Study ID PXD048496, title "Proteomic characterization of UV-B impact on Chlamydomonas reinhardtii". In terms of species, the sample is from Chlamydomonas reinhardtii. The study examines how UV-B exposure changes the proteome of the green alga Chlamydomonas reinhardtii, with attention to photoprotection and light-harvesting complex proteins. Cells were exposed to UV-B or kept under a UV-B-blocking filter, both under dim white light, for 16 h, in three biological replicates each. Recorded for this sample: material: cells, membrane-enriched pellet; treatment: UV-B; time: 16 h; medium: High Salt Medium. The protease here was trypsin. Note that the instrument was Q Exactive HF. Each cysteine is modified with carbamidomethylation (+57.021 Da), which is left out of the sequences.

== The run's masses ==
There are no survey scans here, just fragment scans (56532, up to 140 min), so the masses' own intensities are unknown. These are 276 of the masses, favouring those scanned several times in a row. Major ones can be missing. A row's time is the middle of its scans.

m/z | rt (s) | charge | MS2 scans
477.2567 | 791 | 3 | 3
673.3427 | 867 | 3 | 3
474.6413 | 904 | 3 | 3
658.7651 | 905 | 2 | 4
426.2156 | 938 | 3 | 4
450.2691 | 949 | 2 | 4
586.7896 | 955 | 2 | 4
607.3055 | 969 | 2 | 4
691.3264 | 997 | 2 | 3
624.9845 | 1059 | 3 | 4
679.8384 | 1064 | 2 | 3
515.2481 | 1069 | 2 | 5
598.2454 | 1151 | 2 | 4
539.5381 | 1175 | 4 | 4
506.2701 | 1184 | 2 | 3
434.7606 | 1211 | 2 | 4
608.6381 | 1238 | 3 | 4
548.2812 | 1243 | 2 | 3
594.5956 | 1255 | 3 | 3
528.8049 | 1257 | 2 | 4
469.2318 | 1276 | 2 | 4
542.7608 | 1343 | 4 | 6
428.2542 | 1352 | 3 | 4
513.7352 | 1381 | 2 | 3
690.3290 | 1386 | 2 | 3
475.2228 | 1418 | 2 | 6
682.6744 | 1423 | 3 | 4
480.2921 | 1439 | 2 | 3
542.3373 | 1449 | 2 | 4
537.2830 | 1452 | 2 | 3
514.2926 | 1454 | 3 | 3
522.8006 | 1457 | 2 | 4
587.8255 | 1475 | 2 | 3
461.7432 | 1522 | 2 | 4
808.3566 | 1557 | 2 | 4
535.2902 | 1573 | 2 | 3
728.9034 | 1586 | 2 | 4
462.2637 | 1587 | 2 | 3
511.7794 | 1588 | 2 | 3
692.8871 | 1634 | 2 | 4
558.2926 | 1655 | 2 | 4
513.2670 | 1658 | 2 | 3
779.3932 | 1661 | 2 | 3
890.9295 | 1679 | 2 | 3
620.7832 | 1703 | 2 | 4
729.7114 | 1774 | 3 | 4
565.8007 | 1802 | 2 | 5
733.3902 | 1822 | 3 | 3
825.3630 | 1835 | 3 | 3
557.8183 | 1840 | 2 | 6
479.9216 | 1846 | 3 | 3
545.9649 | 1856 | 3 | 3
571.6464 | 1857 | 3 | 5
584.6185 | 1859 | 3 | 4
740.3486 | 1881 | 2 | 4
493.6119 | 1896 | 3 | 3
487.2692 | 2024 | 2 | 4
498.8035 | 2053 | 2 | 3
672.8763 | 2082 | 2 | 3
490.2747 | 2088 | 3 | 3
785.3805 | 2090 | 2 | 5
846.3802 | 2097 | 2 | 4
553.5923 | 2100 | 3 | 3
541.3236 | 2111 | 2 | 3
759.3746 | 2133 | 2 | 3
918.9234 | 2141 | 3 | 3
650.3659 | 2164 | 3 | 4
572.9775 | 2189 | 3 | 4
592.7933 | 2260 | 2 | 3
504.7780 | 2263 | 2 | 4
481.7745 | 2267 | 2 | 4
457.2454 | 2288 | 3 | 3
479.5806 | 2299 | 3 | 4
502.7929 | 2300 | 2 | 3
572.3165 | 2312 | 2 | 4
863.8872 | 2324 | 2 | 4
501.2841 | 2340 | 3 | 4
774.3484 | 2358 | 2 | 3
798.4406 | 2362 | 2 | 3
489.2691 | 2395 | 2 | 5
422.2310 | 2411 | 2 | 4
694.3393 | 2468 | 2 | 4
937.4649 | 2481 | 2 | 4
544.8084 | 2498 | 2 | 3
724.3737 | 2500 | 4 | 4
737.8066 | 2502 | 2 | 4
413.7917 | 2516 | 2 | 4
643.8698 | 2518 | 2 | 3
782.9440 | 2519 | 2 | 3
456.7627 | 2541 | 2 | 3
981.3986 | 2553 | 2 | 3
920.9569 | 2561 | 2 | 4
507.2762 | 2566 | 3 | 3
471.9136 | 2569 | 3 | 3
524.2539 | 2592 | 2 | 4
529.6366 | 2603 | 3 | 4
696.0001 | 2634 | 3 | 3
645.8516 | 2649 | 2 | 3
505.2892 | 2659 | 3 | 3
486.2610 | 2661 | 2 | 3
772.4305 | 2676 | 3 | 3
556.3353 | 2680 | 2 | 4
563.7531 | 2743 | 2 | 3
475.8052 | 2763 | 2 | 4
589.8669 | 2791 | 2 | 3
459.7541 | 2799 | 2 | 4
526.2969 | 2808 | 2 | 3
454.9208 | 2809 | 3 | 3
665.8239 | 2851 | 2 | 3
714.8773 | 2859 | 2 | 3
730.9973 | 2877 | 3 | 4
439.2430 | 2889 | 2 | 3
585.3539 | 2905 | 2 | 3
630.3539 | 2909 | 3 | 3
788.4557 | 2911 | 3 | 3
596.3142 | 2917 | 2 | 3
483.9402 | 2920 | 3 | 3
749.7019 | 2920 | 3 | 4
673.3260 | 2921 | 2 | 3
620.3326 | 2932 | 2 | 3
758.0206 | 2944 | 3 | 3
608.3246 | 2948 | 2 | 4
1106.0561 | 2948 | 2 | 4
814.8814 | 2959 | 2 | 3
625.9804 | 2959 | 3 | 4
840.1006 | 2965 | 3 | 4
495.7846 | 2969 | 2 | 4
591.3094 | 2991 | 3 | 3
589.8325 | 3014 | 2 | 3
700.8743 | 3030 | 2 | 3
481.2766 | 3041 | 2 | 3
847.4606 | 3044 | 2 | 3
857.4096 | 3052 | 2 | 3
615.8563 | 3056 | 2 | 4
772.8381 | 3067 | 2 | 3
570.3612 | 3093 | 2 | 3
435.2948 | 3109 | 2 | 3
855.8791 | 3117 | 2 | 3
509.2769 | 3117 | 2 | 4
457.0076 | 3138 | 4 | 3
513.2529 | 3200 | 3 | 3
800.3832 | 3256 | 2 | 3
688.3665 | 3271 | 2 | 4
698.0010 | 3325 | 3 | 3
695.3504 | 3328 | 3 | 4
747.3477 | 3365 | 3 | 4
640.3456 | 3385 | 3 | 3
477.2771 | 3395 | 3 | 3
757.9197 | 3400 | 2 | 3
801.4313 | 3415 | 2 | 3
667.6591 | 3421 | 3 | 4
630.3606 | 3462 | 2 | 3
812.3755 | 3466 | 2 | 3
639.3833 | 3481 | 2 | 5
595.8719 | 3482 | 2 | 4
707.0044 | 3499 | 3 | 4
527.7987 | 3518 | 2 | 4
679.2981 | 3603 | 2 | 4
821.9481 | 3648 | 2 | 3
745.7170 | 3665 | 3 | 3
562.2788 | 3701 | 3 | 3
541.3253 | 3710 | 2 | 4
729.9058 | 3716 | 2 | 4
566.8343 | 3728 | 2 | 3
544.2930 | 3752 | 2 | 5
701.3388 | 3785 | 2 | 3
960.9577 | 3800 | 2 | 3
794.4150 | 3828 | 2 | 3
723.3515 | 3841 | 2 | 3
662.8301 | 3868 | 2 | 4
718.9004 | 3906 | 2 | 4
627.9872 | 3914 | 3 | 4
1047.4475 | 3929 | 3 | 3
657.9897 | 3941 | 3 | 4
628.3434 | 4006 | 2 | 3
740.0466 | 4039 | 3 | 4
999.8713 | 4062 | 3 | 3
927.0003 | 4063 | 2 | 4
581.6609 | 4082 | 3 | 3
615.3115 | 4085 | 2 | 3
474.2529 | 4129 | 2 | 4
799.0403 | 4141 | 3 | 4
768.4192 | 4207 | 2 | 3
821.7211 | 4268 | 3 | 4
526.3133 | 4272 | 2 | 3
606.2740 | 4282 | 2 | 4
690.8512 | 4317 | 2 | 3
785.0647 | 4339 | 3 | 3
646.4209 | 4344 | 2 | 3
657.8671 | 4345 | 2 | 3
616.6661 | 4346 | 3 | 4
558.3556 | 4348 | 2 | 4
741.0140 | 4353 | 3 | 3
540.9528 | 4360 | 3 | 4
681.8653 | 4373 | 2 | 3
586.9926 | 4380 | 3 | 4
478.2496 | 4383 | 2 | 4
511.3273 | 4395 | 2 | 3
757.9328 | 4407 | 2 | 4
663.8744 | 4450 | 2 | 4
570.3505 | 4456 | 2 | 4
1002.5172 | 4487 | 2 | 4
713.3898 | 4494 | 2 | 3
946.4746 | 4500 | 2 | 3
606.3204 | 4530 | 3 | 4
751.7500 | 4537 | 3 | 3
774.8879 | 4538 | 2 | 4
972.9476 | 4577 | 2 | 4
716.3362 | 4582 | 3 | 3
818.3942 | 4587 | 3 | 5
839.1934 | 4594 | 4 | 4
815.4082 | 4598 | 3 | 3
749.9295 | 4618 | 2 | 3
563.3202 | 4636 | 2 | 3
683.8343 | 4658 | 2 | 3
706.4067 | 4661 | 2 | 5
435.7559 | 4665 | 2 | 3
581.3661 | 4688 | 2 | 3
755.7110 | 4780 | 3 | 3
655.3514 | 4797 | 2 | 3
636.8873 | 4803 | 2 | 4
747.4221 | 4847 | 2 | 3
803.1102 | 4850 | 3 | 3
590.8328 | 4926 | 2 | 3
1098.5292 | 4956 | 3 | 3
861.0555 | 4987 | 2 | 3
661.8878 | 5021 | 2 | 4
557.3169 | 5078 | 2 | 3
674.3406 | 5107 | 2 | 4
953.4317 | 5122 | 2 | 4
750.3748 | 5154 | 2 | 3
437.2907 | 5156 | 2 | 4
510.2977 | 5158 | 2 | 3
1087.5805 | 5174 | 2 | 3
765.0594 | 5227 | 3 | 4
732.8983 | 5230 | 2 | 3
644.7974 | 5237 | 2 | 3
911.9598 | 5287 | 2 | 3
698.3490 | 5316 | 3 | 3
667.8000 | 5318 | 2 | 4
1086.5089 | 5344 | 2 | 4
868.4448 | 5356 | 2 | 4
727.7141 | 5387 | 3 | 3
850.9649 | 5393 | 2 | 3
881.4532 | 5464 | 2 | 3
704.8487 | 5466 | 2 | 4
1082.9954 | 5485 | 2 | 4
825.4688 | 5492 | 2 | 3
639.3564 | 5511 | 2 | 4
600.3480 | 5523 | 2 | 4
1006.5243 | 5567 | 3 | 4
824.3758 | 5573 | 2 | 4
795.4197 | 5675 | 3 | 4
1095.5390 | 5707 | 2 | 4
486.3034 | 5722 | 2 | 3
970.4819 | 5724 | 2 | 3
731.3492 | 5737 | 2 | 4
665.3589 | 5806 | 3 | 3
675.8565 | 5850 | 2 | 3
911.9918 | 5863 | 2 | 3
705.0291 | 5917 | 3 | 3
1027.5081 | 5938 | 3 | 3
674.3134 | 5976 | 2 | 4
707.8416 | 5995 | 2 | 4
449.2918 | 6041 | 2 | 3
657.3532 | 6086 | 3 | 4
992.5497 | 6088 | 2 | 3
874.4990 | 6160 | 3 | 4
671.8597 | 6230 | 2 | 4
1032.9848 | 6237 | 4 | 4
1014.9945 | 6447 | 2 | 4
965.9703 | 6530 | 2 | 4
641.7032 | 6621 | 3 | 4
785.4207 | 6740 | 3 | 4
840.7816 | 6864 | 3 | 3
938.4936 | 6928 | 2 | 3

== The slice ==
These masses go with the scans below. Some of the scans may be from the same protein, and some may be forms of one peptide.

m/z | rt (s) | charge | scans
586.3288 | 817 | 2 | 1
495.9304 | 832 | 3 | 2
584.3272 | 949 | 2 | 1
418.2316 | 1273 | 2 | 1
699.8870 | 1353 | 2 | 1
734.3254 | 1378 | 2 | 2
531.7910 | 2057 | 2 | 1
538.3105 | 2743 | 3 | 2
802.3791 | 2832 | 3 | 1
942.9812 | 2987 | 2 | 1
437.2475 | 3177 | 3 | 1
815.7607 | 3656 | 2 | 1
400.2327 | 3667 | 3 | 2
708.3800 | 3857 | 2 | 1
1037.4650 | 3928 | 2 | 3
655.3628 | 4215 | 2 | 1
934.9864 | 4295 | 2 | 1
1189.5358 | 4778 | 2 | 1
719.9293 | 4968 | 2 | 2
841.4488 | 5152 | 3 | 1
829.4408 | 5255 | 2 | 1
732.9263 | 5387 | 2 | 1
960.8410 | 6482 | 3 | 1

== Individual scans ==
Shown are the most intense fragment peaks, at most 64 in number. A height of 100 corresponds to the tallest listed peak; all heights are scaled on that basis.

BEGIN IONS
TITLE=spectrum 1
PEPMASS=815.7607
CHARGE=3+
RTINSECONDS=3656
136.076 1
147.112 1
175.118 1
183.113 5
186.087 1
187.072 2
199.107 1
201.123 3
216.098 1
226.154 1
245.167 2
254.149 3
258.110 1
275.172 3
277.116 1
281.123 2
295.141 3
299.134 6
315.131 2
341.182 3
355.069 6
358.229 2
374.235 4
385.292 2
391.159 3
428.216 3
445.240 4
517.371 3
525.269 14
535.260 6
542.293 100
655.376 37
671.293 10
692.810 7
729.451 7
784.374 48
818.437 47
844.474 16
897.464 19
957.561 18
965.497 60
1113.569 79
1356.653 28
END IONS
Interpreted peaks: {"147.112": "y1 +K", "275.172": "y3 +GA", "374.235": "y4 +V", "729.451": "y7 +IEL", "844.474": "y8 +D", "957.561": "y9 +I", "671.293": "b6", "784.374": "b7 +I", "897.464": "b8 +L", "201.123": "y2-NH3"}
Best hit: ACRPDAILSTNTSTIDIELVGAK - 90%

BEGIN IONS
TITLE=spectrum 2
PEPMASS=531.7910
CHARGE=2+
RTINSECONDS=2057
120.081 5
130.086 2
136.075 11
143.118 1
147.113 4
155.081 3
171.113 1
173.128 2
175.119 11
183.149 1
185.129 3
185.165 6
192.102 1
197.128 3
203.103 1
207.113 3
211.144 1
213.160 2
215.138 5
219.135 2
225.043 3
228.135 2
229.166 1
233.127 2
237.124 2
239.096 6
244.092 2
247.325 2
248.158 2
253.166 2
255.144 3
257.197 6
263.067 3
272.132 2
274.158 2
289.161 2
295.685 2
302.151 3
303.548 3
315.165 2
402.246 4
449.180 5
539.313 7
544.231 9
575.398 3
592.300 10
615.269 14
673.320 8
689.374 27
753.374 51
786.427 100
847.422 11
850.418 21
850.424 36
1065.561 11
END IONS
Interpreted peaks: {"175.119": "y1 +R", "289.161": "y2 +N", "402.246": "y3 +L", "753.374": "y6 +GFM[Oxidation]", "850.424": "y7 +P", "213.160": "b2 +LV", "272.132": "y2-NH3", "689.374": "y6-CH4SO", "786.427": "y7-CH4SO", "185.165": "a2", "302.151": "internal-PGF", "120.081": "imm(F)"}
Best hit: LVPGFM[Oxidation]LNR - 98%

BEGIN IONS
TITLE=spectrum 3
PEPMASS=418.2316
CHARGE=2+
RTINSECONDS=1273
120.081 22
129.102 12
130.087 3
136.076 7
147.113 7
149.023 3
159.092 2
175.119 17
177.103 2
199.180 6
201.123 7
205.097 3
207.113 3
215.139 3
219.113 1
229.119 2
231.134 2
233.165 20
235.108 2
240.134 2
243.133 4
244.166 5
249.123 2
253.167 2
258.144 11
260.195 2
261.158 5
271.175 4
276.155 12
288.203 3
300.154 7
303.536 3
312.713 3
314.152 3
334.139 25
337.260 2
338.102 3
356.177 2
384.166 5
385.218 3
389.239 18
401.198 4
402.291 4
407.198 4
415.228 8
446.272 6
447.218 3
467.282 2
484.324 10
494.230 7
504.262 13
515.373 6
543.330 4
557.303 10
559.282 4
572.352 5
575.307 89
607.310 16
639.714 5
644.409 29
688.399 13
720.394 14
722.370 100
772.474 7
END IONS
Interpreted peaks: {"147.113": "y1 +K", "276.155": "y2 +E", "389.239": "y3 +L", "504.262": "y4 +D", "575.307": "y5 +A", "722.370": "y6 +F", "261.158": "b2 +IF", "447.218": "b4 +AD", "129.102": "y1-H2O", "130.087": "y1-NH3", "258.144": "y2-H2O", "557.303": "y5-H2O", "233.165": "a2", "201.123": "internal-DL-CO", "215.139": "internal-LE-CO", "219.113": "internal-FA", "229.119": "internal-DL", "243.133": "internal-LE", "300.154": "internal-ADL", "334.139": "internal-FAD", "120.081": "imm(F)"}
Best hit: IFADLEK - 99%

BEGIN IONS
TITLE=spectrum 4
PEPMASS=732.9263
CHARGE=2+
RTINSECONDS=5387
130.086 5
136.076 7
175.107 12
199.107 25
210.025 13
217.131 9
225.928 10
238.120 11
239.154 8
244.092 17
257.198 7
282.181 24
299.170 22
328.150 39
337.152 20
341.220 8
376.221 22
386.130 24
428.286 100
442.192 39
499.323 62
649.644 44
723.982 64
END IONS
Interpreted peaks: {"428.286": "y4", "499.323": "y5 +A", "199.107": "b2 +[Formyl]-AV", "328.150": "b3 +E", "442.192": "b4 +N", "130.086": "y1-NH3", "244.092": "internal-EN", "282.181": "internal-IAP", "299.170": "internal-INA"}
Best hit: [Formyl]-AVENINAIIAPALK - 40%

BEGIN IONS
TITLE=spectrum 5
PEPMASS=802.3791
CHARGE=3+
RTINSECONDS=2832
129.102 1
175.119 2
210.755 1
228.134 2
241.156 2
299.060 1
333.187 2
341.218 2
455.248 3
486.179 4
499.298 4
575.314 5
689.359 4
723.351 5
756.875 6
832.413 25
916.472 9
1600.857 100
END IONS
Interpreted peaks: {"175.119": "y1 +R", "333.187": "y3 +GT", "575.314": "y5 +EL", "832.413": "y7 +EQ", "228.134": "b2 +VQ", "341.218": "b3 +L"}
Best hit: VQLAEAEAGTDCSQLEQELGTR - 90%

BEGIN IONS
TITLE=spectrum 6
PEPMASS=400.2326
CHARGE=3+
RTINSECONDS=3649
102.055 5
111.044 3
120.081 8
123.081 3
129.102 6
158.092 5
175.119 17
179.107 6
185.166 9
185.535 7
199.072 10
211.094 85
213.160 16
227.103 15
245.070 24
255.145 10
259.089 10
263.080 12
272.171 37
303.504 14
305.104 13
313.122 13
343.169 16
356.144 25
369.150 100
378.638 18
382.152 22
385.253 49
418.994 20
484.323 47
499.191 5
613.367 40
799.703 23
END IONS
Interpreted peaks: {"175.119": "y1 +R", "272.171": "y2 +P", "385.253": "y3 +L", "484.323": "y4 +V", "613.367": "y5 +E", "213.160": "b2 +LV", "158.092": "y1-NH3", "255.145": "y2-NH3", "185.166": "a2", "356.144": "internal-PEE", "102.055": "imm(E)", "120.081": "imm(F)"}
Best hit: LVFPEEVLPR - 99%

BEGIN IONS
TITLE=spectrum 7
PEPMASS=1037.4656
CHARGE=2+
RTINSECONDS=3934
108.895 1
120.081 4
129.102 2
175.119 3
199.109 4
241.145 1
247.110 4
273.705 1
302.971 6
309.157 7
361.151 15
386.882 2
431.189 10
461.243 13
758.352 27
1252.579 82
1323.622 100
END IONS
Interpreted peaks: {"175.119": "y1 +R", "461.243": "y4 +TAN", "247.110": "b2 +[Formyl]-AF", "361.151": "b3 +N", "758.352": "b7", "1252.579": "y11-CH4SO", "1323.622": "y12-CH4SO", "120.081": "imm(F)"}
Best hit: [Formyl]-AFNPTQAEETYSM[Oxidation]VTANR - 40%

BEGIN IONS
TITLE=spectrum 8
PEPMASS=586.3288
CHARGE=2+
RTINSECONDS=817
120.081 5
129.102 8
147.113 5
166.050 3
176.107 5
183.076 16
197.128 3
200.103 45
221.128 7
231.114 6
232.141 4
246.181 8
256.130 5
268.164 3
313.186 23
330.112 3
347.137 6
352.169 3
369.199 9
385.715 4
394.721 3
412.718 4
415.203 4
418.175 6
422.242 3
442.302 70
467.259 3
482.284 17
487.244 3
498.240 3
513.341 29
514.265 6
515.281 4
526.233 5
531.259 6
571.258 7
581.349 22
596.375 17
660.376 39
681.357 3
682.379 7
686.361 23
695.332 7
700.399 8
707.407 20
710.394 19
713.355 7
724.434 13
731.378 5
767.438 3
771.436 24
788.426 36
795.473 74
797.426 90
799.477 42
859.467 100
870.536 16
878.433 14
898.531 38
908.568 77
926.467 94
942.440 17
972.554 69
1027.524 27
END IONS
Interpreted peaks: {"147.113": "y1 +K", "246.181": "y2 +V", "442.302": "y4 +PV", "513.341": "y5 +A", "660.376": "y6 +M[Oxidation]", "788.426": "y7 +Q", "394.721": "y7++", "859.467": "y8 +A", "972.554": "y9 +L", "200.103": "b2 +AQ", "313.186": "b3 +L", "926.467": "b9", "129.102": "y1-H2O", "596.375": "y6-CH4SO", "724.434": "y7-CH4SO", "795.473": "y8-CH4SO", "183.076": "b2-NH3", "197.128": "internal-PV", "268.164": "internal-APV", "347.137": "internal-AQM[Oxidation]", "415.203": "internal-M[Oxidation]APV", "418.175": "internal-AQM[Oxidation]A"}
Best hit: AQLAQM[Oxidation]APVVK - 99%

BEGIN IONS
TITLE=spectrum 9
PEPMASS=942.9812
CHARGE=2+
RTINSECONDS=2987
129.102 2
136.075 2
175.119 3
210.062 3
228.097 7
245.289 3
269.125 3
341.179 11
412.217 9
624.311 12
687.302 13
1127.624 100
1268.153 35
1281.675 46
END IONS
Interpreted peaks: {"175.119": "y1 +R", "1127.624": "y9", "228.097": "b2 +[Formyl]-AQ", "341.179": "b3 +L", "412.217": "b4 +A", "687.302": "b6 +QM[Oxidation]"}
Best hit: [Formyl]-AQLAQM[Oxidation]APVVKDEWVR - 40%

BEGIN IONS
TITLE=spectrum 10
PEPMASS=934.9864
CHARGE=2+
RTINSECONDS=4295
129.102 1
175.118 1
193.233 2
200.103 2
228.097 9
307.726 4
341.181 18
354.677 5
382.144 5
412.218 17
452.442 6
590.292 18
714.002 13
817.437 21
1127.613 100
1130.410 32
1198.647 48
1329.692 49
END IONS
Interpreted peaks: {"175.118": "y1 +R", "1127.613": "y9", "1198.647": "y10 +A", "1329.692": "y11 +M", "228.097": "b2 +[Formyl]-AQ", "341.181": "b3 +L", "412.218": "b4 +A", "200.103": "a2"}
Best hit: [Formyl]-AQLAQMAPVVKDEWVR - 35%

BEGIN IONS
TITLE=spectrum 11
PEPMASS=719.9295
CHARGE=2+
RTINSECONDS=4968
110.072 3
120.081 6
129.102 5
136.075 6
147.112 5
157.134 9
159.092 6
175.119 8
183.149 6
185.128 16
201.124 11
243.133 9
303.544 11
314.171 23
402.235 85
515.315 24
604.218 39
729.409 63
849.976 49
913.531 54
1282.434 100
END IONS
Interpreted peaks: {"147.112": "y1 +K", "402.235": "y4 +PGT", "515.315": "y5 +L", "913.531": "y9", "185.128": "b2 +AL", "314.171": "b3 +E", "129.102": "y1-H2O", "157.134": "a2", "243.133": "internal-LE"}
Best hit: ALEVLEGLVLPGTK - 90%

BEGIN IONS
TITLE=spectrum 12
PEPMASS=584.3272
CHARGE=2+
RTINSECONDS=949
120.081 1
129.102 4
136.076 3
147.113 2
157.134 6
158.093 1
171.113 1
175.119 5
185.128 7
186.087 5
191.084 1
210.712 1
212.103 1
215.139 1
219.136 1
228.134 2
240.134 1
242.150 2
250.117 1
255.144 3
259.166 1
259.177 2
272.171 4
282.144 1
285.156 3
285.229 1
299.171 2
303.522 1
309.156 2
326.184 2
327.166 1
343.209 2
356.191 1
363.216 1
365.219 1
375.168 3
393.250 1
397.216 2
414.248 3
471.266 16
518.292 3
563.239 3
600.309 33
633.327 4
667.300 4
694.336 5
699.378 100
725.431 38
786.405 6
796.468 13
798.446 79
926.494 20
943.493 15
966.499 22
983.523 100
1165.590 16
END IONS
Interpreted peaks: {"175.119": "y1 +R", "272.171": "y2 +P", "343.209": "y3 +A", "471.266": "y4 +Q", "600.309": "y5 +E", "699.378": "y6 +V", "798.446": "y7 +V", "983.523": "y9 +GQ", "185.128": "b2 +AL", "242.150": "b3 +G", "158.093": "y1-NH3", "255.144": "y2-NH3", "326.184": "y3-NH3", "966.499": "y9-NH3", "157.134": "a2", "171.113": "internal-LG", "186.087": "internal-GQ", "228.134": "internal-QV", "285.156": "internal-GQV", "299.171": "internal-LGQ"}
Best hit: ALGQVVEQAPR - 99%

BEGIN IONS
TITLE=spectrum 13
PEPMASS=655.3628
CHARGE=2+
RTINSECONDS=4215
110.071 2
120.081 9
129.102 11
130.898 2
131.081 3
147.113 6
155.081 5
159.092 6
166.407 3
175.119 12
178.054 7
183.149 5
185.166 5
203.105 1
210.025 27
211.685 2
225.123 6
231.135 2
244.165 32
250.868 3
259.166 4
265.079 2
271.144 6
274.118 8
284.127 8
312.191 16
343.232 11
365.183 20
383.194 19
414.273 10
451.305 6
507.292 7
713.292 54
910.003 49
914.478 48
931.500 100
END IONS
Interpreted peaks: {"147.113": "y1 +K", "244.165": "y2 +P", "343.232": "y3 +V", "225.123": "b2 +[Gln->pyro-Glu]-QL", "383.194": "b4 +GT", "129.102": "y1-H2O", "365.183": "b4-H2O"}
Best hit: [Gln->pyro-Glu]-QLGTCLPTIVPK - 75%

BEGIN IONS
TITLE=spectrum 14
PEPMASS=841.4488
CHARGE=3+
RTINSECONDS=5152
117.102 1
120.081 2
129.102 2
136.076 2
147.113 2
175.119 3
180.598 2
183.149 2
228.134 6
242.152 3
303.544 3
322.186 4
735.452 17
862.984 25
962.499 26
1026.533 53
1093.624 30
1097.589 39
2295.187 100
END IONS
Interpreted peaks: {"175.119": "y1 +R", "962.499": "y17++", "1097.589": "y20++ +AAQ", "2295.187": "y21 +T", "228.134": "b2 +VQ", "1026.533": "b10", "1093.624": "y9-NH3"}
Best hit: VQTAAQEALNEIGSVIRNPEVQR - 60%

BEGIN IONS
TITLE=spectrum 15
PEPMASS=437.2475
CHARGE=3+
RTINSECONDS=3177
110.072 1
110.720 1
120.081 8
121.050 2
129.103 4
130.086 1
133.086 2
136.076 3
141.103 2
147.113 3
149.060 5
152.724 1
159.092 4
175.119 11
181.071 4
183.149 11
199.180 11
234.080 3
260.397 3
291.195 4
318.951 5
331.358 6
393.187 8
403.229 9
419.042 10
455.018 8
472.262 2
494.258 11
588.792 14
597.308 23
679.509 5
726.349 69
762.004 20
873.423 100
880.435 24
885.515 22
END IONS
Interpreted peaks: {"175.119": "y1 +R", "403.229": "y3 +LD", "597.308": "y5 +GH", "726.349": "y6 +E", "873.423": "y7 +F", "199.180": "a2", "110.072": "imm(H)", "120.081": "imm(F)"}
Best hit: LLPLFEGHLDR - 98%

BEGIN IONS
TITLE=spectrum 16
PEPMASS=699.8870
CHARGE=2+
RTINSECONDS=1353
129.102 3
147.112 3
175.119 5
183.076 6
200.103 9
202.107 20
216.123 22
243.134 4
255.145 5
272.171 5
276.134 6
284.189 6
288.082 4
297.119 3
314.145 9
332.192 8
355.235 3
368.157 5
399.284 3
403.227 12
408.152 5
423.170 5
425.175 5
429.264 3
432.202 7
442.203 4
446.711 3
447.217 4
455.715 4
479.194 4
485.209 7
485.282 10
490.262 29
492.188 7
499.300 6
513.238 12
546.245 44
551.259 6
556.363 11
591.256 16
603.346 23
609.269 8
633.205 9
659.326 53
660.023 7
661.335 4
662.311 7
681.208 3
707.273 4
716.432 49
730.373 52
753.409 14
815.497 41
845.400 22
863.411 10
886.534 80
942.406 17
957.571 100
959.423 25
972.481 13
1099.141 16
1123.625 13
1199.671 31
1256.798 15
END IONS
Interpreted peaks: {"147.112": "y1 +K", "332.192": "y3 +GQ", "403.227": "y4 +A", "490.262": "y5 +S", "603.346": "y6 +L", "716.432": "y7 +L", "815.497": "y8 +V", "886.534": "y9 +A", "957.571": "y10 +A", "1199.671": "y12 +NQ", "200.103": "b2 +AQ", "314.145": "b3 +N", "442.203": "b4 +Q", "513.238": "b5 +A", "129.102": "y1-H2O", "183.076": "b2-NH3", "297.119": "b3-NH3", "425.175": "b4-NH3", "355.235": "internal-AAVL"}
Best hit: AQNQAAVLLSAGQK - 99%

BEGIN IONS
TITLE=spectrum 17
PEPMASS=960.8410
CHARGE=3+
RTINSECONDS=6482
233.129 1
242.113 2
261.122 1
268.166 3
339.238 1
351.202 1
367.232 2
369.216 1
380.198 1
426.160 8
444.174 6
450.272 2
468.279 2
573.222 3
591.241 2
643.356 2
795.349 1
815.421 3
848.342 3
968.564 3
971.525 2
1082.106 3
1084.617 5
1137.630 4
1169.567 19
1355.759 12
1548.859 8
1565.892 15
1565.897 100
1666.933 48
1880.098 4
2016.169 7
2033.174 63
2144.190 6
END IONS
Interpreted peaks: {"815.421": "y8", "971.525": "y9 +R", "1084.617": "y10 +L", "1355.759": "y13 +GTL", "1565.897": "y15 +PL", "1666.933": "y16 +T", "968.564": "y19++ +GLV", "2033.174": "y20 +P", "242.113": "b2 +[Formyl]-VN", "444.174": "b4 +SD", "591.241": "b5 +F", "848.342": "b7 +QE", "2144.190": "y21-H2O", "426.160": "b4-H2O", "268.166": "internal-PGL", "367.232": "internal-PGLV", "369.216": "internal-TPLG", "468.279": "internal-PGLVT"}
Best hit: [Formyl]-VNSDFQEPGLVTPLGTLLRPLNSEAGK - 40%

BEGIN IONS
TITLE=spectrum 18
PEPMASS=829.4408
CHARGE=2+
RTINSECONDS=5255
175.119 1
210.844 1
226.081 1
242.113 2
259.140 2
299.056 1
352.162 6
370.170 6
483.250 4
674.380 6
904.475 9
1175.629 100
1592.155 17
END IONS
Interpreted peaks: {"175.119": "y1 +R", "674.380": "y6", "904.475": "y8 +TE", "1175.629": "y11 +GTI", "242.113": "b2 +[Formyl]-VN", "370.170": "b3 +Q", "483.250": "b4 +I", "352.162": "b3-H2O"}
Best hit: [Formyl]-VNQIGTITESIEAVR - 35%

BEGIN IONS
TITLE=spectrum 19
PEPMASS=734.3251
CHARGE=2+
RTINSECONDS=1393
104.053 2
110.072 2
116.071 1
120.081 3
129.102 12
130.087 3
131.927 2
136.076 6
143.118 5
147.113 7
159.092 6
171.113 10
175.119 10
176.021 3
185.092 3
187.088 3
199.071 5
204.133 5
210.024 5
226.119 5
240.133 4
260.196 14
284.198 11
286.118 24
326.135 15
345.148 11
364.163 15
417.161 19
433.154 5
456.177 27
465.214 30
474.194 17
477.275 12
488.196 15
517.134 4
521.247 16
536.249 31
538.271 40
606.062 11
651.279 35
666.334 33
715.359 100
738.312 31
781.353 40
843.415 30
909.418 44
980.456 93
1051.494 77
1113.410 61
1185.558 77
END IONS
Interpreted peaks: {"175.119": "y1 +R", "538.271": "y4 +PHE", "666.334": "y5 +Q", "781.353": "y6 +D", "909.418": "y7 +Q", "980.456": "y8 +A", "1051.494": "y9 +A", "286.118": "b2 +[Formyl]-AW", "417.161": "b3 +M", "488.196": "b4 +A", "521.247": "y4-NH3", "226.119": "internal-QP", "364.163": "internal-PHE", "104.053": "imm(M)", "110.072": "imm(H)", "159.092": "imm(W)"}
Best hit: [Formyl]-AWMAAQDQPHER - 85%

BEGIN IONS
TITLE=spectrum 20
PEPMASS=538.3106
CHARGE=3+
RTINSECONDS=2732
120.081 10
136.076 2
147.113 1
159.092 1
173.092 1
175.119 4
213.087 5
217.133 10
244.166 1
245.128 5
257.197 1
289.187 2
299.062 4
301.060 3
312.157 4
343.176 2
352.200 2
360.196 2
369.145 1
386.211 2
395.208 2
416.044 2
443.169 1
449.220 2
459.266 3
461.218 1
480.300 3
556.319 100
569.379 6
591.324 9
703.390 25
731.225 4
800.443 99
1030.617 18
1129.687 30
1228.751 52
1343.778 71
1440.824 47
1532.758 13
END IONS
Interpreted peaks: {"175.119": "y1 +R", "569.379": "y5", "480.300": "y8++ +AYR", "1030.617": "y9 +A", "1129.687": "y10 +V", "1228.751": "y11 +V", "1343.778": "y12 +D", "1440.824": "y13 +P", "173.092": "b2 +AT", "213.087": "internal-PD", "312.157": "internal-PDV", "136.076": "imm(Y)"}
Best hit: ATPDVVAAYRPLLAR - 99%

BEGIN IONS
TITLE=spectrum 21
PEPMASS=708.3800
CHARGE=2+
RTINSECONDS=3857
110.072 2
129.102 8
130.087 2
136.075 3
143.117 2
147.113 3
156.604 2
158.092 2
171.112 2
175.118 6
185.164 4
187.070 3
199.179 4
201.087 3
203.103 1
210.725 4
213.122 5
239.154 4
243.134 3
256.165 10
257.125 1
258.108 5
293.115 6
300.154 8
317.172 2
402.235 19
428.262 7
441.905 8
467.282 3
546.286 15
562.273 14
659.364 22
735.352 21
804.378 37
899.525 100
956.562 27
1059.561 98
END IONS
Interpreted peaks: {"147.113": "y1 +K", "402.235": "y4 +PAS", "546.286": "y6 +GS", "659.364": "y7 +L", "956.562": "y10 +ALI", "187.070": "b2 +DA", "300.154": "b3 +L", "129.102": "y1-H2O", "130.087": "y1-NH3"}
Best hit: DALCALILGSPASK - 99%

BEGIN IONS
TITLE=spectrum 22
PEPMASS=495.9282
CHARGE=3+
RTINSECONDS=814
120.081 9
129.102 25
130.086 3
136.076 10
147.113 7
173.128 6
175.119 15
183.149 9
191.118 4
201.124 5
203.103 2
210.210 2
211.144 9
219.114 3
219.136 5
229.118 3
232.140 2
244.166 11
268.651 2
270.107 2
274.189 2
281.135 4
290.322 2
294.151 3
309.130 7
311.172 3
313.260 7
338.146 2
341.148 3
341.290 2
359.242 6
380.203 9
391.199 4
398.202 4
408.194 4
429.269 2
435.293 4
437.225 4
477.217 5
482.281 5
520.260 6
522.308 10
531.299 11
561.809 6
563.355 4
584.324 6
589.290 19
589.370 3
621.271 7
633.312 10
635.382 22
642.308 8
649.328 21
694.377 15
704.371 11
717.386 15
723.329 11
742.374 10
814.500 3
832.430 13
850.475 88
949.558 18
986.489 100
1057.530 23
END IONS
Interpreted peaks: {"147.113": "y1 +K", "589.290": "y7", "717.386": "y8 +K", "832.430": "y9 +D", "986.489": "y11 +PG", "1057.530": "y12 +A", "219.114": "b2 +FA", "129.102": "y1-H2O", "130.086": "y1-NH3", "201.124": "y2-NH3", "408.194": "y9-NH3++", "520.260": "y12-H2O++", "482.281": "b5-H2O", "191.118": "a2", "270.107": "internal-PGD", "341.148": "internal-APGD", "398.202": "internal-PGDK", "120.081": "imm(F)"}
Best hit: FAPLAPGDKGAGGEAK - 90%

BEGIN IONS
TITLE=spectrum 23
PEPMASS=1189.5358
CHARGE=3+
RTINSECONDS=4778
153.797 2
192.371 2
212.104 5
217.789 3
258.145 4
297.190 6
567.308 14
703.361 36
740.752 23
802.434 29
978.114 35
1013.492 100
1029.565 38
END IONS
Interpreted peaks: {"703.361": "y6", "802.434": "y7 +V", "1029.565": "y9 +NL", "1013.492": "y19++", "258.145": "y2-H2O", "212.104": "internal-PN"}
Best hit: YGQDACNVGDEGGFAPNIGSNDEGLNLVNEAIEK - 60%

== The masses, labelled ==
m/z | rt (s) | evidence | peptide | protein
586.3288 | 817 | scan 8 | AQLAQM[Oxidation]APVVK | GPR1/FUN34/yaaH family protein (A0A2K3CP17)
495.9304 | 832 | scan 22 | FAPLAPGDKGAGGEAK | K Homology domain-containing protein (A0A2K3D694)
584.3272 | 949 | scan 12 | ALGQVVEQAPR | TOG domain-containing protein (A0A2K3E5R0)
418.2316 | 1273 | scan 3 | IFADLEK | Uncharacterized protein (A0A2K3CS97)
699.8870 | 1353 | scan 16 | AQNQAAVLLSAGQK | ATP-dependent Clp protease proteolytic subunit (A0A2K3CXW8)
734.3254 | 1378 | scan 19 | [Formyl]-AWMAAQDQPHER | psbD
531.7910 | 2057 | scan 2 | LVPGFM[Oxidation]LNR | ATP-dependent Clp protease proteolytic subunit (A0A2K3CXW8)
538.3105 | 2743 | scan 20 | ATPDVVAAYRPLLAR | TOG domain-containing protein (A0A2K3E5R0)
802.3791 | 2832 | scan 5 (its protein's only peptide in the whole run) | VQLAEAEAGTDCSQLEQELGTR | Uncharacterized protein (A0A2K3DM22) (rests on one peptide)
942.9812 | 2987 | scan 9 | [Formyl]-AQLAQM[Oxidation]APVVKDEWVR (only a guess) | GPR1/FUN34/yaaH family protein (A0A2K3CP17), if the peptide is right
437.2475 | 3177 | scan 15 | LLPLFEGHLDR | TOG domain-containing protein (A0A2K3E5R0)
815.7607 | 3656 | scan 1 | ACRPDAILSTNTSTIDIELVGAK | Uncharacterized protein (A0A2K3CS97)
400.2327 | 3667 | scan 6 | LVFPEEVLPR | psbD
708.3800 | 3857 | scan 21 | DALCALILGSPASK | K Homology domain-containing protein (A0A2K3D694)
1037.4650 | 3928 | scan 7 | [Formyl]-AFNPTQAEETYSM[Oxidation]VTANR (only a guess) | psbD, if the peptide is right
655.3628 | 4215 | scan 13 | [Gln->pyro-Glu]-QLGTCLPTIVPK (uncertain) | TOG domain-containing protein (A0A2K3E5R0), if the peptide is right
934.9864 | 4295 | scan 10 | [Formyl]-AQLAQMAPVVKDEWVR (only a guess) | GPR1/FUN34/yaaH family protein (A0A2K3CP17), if the peptide is right
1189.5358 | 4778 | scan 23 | YGQDACNVGDEGGFAPNIGSNDEGLNLVNEAIEK (uncertain) | phosphopyruvate hydratase (A8JH98), if the peptide is right
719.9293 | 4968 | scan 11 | ALEVLEGLVLPGTK | CCT-theta (A8IF08)
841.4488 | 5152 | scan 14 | VQTAAQEALNEIGSVIRNPEVQR (uncertain) | TOG domain-containing protein (A0A2K3E5R0), if the peptide is right
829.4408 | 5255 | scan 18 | [Formyl]-VNQIGTITESIEAVR (only a guess) | phosphopyruvate hydratase (A8JH98), if the peptide is right
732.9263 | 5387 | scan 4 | [Formyl]-AVENINAIIAPALK (only a guess) | phosphopyruvate hydratase (A8JH98), if the peptide is right
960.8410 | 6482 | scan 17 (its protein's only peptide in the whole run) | [Formyl]-VNSDFQEPGLVTPLGTLLRPLNSEAGK (only a guess) | psbH, if the peptide is right (rests on one peptide)

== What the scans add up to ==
- Scans 1 and 3: 2 peptides of Uncharacterized protein (CHLRE_16g695050v5, A0A2K3CS97). These scans cover residues 407-436 of its 734 residues.
- Scans 2 and 16: 2 peptides of ATP-dependent Clp protease proteolytic subunit (CHLRE_14g619100v5, A0A2K3CXW8). These scans cover residues 280-293 and 375-383 of its 411 residues.
- Scans 6 and 19: 2 peptides of Photosystem II D2 protein (psbD, P06007). These scans cover residues 327-348 of its 352 residues. Scan 7 may belong here too.
- Scans 12, 15 and 20: 3 peptides of TOG domain-containing protein (CHLRE_01g015600v5, A0A2K3E5R0). These scans cover residues 229-243, 912-922 and 1286-1296 of its 2709 residues. Scans 13 and 14 may belong here too.
- Scans 21 and 22: 2 peptides of K Homology domain-containing protein (CHLRE_12g549700v5, A0A2K3D694). These scans cover residues 35-50 and 201-214 of its 229 residues.